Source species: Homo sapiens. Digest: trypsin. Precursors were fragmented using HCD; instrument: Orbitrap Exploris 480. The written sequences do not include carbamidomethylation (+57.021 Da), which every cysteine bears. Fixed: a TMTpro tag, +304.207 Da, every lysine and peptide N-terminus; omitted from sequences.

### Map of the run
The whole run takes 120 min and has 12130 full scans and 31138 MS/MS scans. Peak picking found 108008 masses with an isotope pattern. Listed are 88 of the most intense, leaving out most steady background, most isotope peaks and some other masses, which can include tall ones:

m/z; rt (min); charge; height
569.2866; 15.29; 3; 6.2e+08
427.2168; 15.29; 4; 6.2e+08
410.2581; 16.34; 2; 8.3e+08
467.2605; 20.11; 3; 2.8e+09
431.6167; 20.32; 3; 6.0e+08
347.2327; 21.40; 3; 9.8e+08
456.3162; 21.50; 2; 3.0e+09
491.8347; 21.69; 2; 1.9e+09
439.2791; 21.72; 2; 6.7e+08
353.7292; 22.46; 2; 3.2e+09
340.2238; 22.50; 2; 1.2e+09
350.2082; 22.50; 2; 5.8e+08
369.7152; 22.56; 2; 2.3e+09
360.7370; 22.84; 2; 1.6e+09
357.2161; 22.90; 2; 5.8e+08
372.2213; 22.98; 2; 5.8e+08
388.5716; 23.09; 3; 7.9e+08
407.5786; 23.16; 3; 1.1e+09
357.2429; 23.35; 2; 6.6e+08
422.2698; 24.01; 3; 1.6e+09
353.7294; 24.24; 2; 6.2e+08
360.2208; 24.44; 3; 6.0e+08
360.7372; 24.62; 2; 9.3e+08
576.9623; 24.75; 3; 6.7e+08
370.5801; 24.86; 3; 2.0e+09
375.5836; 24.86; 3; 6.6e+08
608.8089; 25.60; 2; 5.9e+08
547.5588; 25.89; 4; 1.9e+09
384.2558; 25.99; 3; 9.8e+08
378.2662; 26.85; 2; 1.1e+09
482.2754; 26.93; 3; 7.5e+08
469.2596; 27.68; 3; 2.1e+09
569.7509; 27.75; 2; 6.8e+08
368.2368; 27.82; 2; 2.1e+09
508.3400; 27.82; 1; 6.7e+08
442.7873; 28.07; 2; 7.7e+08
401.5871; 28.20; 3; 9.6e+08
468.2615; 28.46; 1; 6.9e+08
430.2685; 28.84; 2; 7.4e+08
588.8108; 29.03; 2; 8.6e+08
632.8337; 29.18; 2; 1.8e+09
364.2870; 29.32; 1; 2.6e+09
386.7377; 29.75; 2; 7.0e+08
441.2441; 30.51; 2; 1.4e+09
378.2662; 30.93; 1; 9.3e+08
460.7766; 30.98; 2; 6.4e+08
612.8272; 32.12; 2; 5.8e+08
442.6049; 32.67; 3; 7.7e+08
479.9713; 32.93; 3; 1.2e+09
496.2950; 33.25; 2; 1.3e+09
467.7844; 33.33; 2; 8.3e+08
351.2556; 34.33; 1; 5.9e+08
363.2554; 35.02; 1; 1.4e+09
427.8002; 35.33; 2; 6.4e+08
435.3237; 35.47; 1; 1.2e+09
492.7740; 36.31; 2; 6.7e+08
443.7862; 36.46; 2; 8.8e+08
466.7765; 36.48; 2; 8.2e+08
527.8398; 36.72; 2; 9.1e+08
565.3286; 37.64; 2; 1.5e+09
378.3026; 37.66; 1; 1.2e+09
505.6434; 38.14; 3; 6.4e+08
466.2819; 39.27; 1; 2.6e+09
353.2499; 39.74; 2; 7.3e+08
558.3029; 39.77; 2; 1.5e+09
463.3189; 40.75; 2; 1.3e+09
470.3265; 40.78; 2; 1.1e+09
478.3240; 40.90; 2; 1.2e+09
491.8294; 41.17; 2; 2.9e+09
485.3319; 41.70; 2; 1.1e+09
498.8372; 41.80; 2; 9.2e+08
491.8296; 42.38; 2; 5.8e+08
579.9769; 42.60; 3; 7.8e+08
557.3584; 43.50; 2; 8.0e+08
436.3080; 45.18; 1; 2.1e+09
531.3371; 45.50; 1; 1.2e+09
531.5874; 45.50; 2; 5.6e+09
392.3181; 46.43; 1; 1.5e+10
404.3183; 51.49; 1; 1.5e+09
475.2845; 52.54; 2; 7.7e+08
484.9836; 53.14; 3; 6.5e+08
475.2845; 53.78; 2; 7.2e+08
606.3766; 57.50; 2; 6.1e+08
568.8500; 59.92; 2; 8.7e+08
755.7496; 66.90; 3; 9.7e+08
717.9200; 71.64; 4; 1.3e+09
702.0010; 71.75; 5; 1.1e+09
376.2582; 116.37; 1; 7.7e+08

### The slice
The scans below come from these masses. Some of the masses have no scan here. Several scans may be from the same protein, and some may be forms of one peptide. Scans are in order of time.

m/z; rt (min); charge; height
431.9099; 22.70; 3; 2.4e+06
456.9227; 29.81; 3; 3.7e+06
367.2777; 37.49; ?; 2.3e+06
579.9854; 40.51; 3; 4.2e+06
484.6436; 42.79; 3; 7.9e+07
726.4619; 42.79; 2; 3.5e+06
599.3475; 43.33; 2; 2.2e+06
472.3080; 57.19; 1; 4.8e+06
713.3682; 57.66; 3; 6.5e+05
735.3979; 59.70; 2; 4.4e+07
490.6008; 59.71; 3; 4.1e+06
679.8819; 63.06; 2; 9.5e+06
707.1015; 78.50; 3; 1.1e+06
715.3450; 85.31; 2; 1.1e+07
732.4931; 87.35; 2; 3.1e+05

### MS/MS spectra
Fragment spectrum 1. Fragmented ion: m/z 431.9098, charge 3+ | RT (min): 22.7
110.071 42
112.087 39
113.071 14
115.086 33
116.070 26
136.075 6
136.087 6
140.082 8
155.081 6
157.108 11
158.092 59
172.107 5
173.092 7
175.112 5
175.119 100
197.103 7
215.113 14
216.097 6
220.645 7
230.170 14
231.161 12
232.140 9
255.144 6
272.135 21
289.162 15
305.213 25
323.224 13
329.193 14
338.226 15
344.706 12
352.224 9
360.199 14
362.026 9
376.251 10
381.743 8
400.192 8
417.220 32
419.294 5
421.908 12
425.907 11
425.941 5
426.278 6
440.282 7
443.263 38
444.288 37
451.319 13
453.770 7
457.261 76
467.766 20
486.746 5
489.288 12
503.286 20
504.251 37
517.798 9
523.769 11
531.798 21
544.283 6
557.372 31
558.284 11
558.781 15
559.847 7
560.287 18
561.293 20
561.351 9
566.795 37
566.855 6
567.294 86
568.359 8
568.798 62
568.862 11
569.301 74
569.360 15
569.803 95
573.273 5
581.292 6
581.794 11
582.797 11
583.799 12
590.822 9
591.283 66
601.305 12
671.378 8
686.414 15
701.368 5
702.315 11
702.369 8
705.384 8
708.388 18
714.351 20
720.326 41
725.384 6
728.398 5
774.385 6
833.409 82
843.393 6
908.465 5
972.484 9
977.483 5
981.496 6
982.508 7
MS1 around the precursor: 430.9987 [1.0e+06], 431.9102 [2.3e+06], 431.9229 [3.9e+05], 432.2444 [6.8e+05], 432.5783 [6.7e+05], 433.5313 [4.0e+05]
Match: RLESSGAGGR
Chance of being right: 99%
What each peak is:
175.119	y1
833.409	y9
591.283	y7
158.092	y1-NH3
720.326	y8
112.087	imm R-NH3
504.251	y6
417.220	y5
557.372	b2-NH3
305.213	tag ion
272.135	y3-NH3
531.798	b8++
467.766	b6++
503.286	b7++
686.414	b3-NH3
289.162	y3
215.113	y2-NH3
360.199	y4
231.161	b1++
157.108	y1-H2O
702.315	y8-H2O
425.907	prec-H2O+++
352.224	b3++
232.140	y2
400.192	y5-NH3
216.097	int. SGA
573.273	y7-H2O

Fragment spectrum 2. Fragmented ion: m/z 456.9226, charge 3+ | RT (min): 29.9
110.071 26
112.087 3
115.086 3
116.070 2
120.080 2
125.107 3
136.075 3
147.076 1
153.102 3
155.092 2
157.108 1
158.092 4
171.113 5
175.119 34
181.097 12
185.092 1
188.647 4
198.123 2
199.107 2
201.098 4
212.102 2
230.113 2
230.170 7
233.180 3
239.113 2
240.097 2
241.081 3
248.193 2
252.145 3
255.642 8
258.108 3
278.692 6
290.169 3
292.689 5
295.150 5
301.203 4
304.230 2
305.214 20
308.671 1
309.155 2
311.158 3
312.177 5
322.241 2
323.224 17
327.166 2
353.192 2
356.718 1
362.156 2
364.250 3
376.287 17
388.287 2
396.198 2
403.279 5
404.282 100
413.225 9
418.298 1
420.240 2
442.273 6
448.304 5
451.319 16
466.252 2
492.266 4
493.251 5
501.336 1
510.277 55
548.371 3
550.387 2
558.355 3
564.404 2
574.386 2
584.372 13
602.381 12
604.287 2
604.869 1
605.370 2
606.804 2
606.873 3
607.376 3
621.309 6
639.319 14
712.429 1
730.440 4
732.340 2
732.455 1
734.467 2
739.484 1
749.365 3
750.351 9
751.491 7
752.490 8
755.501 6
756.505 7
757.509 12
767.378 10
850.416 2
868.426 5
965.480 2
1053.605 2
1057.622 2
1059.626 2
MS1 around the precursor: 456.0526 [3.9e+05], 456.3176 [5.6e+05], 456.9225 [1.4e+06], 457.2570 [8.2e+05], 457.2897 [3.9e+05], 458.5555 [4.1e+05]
Match: VPTQEPTHR
Chance of being right: 99%
What each peak is:
404.282	b1
510.277	y4
175.119	y1
110.071	imm H
305.214	tag ion
376.287	a1
639.319	y5
584.372	b3-H2O
602.381	b3
181.097	int. PT-H2O
767.378	y6
750.351	y6-NH3
413.225	y3
255.642	y4++
621.309	y5-H2O
171.113	int. PT-CO
312.177	y2
868.426	y7
295.150	y2-NH3
493.251	y4-NH3
158.092	y1-NH3
492.266	y4-H2O
730.440	b4
112.087	imm R-NH3
749.365	y6-H2O
311.158	y5-H2O++
258.108	int. QE
199.107	int. PT
574.386	a3
309.155	int. PTQ-H2O
239.113	int. TH
965.480	y8
240.097	int. QE-H2O
850.416	y7-H2O
230.113	int. TQ
327.166	int. PTQ
396.198	y3-NH3
212.102	int. TQ-H2O
712.429	b4-H2O
157.108	y1-H2O
501.336	b2

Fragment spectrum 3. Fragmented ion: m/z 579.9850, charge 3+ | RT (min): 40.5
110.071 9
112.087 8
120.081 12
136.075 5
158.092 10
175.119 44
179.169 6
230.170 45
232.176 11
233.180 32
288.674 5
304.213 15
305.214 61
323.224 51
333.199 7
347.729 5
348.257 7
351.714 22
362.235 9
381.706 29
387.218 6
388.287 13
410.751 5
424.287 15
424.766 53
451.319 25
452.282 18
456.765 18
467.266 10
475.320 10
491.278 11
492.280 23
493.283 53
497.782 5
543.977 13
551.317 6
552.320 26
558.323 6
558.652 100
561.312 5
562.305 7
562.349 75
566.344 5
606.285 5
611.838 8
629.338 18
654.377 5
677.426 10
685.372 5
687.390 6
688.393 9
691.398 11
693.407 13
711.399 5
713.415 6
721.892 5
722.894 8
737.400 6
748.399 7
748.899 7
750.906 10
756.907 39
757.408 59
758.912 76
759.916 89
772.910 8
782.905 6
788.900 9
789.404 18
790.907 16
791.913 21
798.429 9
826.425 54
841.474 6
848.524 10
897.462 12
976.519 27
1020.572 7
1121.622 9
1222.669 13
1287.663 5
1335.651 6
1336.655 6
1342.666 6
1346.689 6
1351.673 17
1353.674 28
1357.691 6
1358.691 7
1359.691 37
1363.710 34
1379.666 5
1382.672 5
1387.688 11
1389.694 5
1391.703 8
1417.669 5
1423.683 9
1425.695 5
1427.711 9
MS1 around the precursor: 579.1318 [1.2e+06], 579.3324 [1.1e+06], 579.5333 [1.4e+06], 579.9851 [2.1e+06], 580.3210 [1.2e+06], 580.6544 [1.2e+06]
Match: FTTGDAM[Oxidation]SKR
Chance of being right: 90%
What each peak is:
558.652	prec-CH4SO+++
305.214	tag ion
826.425	b5
424.766	y5-CH4SO++
175.119	y1
452.282	b1
456.765	y5++
304.213	y2++
424.287	a1
1222.669	y9-CH4SO
120.081	imm F
897.462	b6
158.092	y1-NH3
677.426	y3-NH3
848.524	y5-CH4SO
798.429	a5
1121.622	y8-CH4SO
112.087	imm R-NH3
1020.572	y7-CH4SO
347.729	y3++
654.377	b3
711.399	b4

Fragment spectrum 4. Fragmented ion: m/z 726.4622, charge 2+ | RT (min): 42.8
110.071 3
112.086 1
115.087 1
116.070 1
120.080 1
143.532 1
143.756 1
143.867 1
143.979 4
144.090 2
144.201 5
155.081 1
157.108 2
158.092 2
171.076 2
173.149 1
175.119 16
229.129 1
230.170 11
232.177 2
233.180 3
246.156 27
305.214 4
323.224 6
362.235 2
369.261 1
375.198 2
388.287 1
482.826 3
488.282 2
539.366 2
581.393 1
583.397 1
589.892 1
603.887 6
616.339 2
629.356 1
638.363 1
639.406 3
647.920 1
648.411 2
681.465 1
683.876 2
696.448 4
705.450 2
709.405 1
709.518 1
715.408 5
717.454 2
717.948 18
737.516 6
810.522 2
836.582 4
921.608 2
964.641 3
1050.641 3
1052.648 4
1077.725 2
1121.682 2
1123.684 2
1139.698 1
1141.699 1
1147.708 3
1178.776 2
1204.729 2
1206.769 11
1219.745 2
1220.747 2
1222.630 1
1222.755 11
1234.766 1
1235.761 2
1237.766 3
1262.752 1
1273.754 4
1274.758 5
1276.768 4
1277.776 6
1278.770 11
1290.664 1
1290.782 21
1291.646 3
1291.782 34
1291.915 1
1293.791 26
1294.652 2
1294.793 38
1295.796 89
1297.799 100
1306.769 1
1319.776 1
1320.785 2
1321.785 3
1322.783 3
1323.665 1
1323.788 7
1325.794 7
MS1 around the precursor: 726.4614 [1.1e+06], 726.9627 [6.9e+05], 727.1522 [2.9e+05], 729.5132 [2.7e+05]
Match: KVQLEAR
Chance of being right: 99%
What each peak is:
246.156	y2
717.948	prec-NH3++
175.119	y1
1206.769	b5
737.516	b1
603.887	b5++
715.408	y6
836.582	b2
305.214	tag ion
639.406	b6++
964.641	b3
375.198	y3
616.339	y5
1077.725	b4
158.092	y1-NH3
717.454	prec-H2O++
539.366	b4++
157.108	y1-H2O
488.282	y4
1178.776	a5
229.129	y2-NH3
112.086	imm R-NH3
709.518	a1

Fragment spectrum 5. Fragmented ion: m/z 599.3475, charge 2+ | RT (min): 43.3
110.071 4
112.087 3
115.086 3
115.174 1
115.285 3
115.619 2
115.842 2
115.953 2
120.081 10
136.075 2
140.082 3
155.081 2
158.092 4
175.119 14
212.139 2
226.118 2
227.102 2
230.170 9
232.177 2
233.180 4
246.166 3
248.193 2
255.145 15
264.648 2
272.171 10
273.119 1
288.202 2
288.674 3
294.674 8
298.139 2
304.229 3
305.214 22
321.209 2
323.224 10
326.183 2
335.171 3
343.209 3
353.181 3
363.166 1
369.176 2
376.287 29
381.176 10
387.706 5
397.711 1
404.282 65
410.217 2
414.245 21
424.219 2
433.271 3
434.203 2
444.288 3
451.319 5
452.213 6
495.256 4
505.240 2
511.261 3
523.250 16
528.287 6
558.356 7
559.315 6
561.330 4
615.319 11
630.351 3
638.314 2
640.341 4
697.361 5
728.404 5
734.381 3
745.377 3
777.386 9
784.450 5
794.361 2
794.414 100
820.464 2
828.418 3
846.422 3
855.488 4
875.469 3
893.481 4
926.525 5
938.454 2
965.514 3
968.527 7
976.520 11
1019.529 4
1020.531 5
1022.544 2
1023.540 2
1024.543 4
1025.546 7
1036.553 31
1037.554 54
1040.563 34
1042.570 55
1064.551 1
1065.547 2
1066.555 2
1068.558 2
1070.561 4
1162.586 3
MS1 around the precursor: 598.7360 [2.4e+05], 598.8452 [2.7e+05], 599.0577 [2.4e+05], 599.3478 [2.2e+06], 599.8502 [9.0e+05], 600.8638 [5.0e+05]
Match: VPGPEAAPR
Chance of being right: 99%
What each peak is:
794.414	y8
404.282	b1
376.287	a1
305.214	tag ion
414.245	y4
523.250	int. PGPEAA
255.145	y2-NH3
175.119	y1
381.176	int. PGPE
272.171	y2
777.386	y8-NH3
558.356	b3
452.213	int. PGPEA
697.361	y7
784.450	b5
926.525	b7
158.092	y1-NH3
640.341	y6
855.488	b6
343.209	y3
112.087	imm R-NH3
326.183	y3-NH3
298.139	int. PEA
369.176	int. PEAA
397.711	y8++

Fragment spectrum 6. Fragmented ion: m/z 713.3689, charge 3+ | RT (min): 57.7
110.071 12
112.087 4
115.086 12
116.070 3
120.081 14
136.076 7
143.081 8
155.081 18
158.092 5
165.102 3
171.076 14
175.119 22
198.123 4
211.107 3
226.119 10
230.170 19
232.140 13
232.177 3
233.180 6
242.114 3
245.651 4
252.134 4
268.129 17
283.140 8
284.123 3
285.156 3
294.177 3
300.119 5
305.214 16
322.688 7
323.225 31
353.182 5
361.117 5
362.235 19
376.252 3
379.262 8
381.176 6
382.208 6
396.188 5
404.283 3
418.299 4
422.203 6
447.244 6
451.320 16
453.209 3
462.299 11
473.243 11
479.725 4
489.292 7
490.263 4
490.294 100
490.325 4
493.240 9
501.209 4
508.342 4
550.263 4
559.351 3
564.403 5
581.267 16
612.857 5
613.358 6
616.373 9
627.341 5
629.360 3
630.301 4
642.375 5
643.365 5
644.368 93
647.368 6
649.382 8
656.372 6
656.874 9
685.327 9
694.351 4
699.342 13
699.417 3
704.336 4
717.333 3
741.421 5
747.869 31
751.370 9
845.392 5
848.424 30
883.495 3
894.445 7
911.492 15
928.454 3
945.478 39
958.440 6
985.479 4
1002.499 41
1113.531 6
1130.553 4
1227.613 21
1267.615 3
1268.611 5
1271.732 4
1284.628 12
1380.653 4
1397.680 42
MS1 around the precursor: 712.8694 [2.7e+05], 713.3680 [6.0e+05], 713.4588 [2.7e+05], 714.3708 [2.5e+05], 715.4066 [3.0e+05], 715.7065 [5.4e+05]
Match: GQPGPP[Oxidation]GPQGPPGIGYEGR
Chance of being right: 90%
What each peak is:
490.294	b2
644.368	b4
1397.680	y14
1002.499	y10
945.478	y9
747.869	y15++
848.424	y8
175.119	y1
1227.613	y12
362.235	b1
155.081	int. PG
268.129	int. GPP[Oxidation]
305.214	tag ion
581.267	y5
911.492	b7
171.076	int. P[Oxidation]G
232.140	y2
699.342	y14++
1284.628	y13
473.243	y9++
462.299	a2
226.119	int. QP
616.373	a4
493.240	y10-NH3++
751.370	y7
283.140	int. QPG
143.081	int. P[Oxidation]G-CO
136.076	imm Y
1113.531	y11-NH3
422.203	int. PGPP[Oxidation]G
741.421	b5
627.341	b4-NH3
396.188	int. P[Oxidation]GPQ
158.092	y1-NH3
1380.653	y14-NH3
1130.553	y11
694.351	y6
112.087	imm R-NH3
252.134	int. PGP
550.263	int. PP[Oxidation]GPQG
198.123	int. QP-CO
985.479	y10-NH3
928.454	y9-NH3
559.351	a3
883.495	a7
453.209	int. P[Oxidation]GPQG
1267.615	y13-NH3
211.107	int. PP[Oxidation]

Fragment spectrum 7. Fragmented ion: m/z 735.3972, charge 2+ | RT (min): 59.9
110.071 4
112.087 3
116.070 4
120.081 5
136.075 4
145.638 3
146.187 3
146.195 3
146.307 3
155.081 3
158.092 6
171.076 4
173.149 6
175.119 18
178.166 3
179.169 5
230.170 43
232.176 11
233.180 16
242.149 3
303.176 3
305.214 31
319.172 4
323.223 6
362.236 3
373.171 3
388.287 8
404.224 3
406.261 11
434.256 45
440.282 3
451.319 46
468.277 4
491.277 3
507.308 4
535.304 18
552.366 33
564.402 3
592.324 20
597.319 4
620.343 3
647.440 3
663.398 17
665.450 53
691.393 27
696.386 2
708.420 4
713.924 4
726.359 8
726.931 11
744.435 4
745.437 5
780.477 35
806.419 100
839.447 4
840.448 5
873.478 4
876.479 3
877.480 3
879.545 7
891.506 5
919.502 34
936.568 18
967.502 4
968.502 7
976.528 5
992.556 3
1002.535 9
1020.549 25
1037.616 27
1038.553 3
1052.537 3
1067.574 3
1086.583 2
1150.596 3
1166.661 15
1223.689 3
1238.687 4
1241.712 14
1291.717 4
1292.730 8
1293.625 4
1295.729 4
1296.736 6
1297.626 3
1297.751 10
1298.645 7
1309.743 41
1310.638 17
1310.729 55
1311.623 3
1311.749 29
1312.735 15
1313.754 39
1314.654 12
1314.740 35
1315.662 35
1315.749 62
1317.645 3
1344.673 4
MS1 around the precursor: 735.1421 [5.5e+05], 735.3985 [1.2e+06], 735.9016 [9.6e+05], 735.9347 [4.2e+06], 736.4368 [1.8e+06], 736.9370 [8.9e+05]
Match: YEELQVTAGR
Chance of being right: 90%
What each peak is:
305.214	tag ion
175.119	y1
726.359	b3
158.092	y1-NH3
873.478	y8
744.435	y7
839.447	b4
967.502	b5
597.319	b2
136.075	imm Y
468.277	b1
112.087	imm R-NH3
1150.596	b7-NH3
440.282	a1
404.224	y4
303.176	y3

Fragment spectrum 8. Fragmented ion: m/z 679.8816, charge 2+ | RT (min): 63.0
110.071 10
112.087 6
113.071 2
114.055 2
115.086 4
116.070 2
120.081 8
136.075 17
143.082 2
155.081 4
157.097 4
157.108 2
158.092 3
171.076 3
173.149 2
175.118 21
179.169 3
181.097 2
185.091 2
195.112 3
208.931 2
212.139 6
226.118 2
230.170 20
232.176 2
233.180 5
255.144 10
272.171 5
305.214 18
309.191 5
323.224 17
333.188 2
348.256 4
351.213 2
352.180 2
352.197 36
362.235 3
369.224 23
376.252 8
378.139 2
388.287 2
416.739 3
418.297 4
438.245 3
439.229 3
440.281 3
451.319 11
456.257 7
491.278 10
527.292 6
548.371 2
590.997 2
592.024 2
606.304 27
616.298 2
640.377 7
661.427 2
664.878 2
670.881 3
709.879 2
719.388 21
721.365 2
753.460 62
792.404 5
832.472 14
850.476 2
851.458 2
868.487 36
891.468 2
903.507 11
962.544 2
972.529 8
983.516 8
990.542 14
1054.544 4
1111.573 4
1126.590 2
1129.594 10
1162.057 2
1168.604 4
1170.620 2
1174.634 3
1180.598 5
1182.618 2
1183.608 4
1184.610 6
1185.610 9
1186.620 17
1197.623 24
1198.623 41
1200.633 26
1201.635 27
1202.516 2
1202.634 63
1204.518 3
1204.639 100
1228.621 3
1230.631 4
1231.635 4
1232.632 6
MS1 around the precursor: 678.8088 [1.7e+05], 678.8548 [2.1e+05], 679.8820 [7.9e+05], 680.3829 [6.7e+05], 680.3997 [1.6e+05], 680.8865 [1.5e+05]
Match: ADDILASPPR
Chance of being right: 99%
What each peak is:
753.460	y7
352.197	y3-NH3
868.487	y8
606.304	b3
369.224	y3
719.388	b4
175.118	y1
305.214	tag ion
990.542	b7
832.472	b5
903.507	b6
255.144	y2-NH3
491.278	b2
376.252	b1
983.516	y9
972.529	b7-H2O
640.377	y6
456.257	y4
112.087	imm R-NH3
527.292	y5
272.171	y2
348.256	a1
439.229	y4-NH3
158.092	y1-NH3
670.881	prec-H2O++
438.245	y4-H2O
962.544	a7
351.213	y3-H2O
850.476	y8-H2O
157.108	y1-H2O
851.458	y8-NH3

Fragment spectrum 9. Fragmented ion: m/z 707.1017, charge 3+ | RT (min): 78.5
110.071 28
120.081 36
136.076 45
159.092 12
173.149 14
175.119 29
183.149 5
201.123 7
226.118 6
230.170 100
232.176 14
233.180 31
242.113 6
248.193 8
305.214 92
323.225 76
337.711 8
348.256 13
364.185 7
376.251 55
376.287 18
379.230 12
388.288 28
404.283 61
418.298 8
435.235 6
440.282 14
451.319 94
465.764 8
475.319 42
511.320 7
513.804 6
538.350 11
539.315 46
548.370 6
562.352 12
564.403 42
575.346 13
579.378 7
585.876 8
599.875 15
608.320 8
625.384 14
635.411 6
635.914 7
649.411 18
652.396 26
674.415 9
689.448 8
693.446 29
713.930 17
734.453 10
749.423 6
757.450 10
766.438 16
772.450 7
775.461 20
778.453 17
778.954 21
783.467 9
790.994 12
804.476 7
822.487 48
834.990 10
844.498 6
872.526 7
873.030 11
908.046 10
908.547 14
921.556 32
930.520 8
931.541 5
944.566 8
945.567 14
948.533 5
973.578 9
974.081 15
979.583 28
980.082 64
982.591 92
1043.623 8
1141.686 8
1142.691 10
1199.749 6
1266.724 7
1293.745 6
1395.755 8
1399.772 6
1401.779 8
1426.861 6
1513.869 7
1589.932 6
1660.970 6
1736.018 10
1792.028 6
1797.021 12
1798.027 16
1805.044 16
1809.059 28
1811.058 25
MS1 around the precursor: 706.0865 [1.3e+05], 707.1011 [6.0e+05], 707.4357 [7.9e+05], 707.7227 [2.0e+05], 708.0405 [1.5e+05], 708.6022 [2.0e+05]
Match: AYINKVEELK
Chance of being right: 99%
What each peak is:
451.319	y1
305.214	tag ion
376.251	b1
822.487	y4
539.315	b2
136.076	imm Y
564.403	y2
921.556	y5
693.446	y3
652.396	b3
778.954	b8++ 13C
775.461	int. NKVE
649.411	b6++
778.453	b8++
713.930	b7++
766.438	b4
599.875	b5++
348.256	a1
790.994	y8++
873.030	y9++ 13C
734.453	y7++
834.990	b9++
511.320	a2
804.476	y4-H2O
872.526	y9++
1426.861	b7

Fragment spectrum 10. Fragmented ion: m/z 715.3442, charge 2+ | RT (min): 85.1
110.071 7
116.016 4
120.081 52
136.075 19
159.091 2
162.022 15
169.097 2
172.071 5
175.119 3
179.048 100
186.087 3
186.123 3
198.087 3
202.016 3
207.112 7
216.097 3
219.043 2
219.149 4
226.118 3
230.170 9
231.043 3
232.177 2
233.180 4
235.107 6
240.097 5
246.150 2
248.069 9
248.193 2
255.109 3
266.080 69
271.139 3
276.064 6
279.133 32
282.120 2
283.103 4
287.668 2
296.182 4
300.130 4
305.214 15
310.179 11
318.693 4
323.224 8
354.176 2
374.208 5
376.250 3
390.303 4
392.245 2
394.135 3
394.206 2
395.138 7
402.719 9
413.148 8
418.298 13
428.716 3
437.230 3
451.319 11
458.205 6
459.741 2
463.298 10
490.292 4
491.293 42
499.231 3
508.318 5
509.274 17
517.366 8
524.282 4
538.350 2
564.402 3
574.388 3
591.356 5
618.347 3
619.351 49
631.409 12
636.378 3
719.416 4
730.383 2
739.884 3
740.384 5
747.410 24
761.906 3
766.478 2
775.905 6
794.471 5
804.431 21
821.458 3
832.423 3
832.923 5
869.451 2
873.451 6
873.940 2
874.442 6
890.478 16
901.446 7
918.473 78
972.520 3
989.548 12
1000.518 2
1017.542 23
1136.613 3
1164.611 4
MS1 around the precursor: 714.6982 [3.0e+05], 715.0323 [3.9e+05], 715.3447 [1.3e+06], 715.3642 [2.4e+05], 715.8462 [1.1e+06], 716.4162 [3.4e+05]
Match: no reliable match

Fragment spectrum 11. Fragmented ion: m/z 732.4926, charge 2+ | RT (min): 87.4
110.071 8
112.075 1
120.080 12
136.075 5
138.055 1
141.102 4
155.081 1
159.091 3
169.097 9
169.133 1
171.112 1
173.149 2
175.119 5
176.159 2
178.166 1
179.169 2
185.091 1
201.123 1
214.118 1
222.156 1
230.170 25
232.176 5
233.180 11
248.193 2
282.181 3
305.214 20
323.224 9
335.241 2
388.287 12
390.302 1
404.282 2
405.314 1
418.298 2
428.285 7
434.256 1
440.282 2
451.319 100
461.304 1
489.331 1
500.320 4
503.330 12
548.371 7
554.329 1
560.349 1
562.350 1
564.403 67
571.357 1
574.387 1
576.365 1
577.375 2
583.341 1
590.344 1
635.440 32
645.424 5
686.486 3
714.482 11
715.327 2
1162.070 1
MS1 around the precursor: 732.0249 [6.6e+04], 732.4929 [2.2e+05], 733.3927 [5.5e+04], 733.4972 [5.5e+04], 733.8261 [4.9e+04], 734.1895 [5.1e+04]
Match: none found

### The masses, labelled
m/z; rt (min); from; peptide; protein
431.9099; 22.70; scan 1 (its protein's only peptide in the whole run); RLESSGAGGR; MLF2 (rests on one peptide)
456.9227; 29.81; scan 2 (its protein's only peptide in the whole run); VPTQEPTHR; KANK2 (rests on one peptide)
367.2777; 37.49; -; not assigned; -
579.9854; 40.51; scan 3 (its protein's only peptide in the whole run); FTTGDAM[Oxidation]SKR; COTL1 (rests on one peptide)
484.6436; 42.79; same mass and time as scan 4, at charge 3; KVQLEAR; COL18A1
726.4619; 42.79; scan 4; KVQLEAR; COL18A1
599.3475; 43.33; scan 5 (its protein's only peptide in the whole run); VPGPEAAPR; PAXX (rests on one peptide)
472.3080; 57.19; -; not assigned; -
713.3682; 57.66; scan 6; GQPGPP[Oxidation]GPQGPPGIGYEGR; COL18A1
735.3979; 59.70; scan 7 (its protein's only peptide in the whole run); YEELQVTAGR; KRT6A (or a close relative), a contaminant (rests on one peptide)
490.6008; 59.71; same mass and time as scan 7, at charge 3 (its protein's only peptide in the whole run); YEELQVTAGR; KRT6A (or a close relative), a contaminant (rests on one peptide)
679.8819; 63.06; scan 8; ADDILASPPR; COL18A1
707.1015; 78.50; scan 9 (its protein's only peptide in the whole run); AYINKVEELK; DBI (rests on one peptide)
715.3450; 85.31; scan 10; not assigned; -
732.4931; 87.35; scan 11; not assigned; -

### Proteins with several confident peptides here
- Scans 4, 6 and 8: 3 peptides of Collagen alpha-1(XVIII) chain (COL18A1, P39060). These scans cover residues 1380-1398, 1485-1491 and 1533-1542 of its 1754 residues.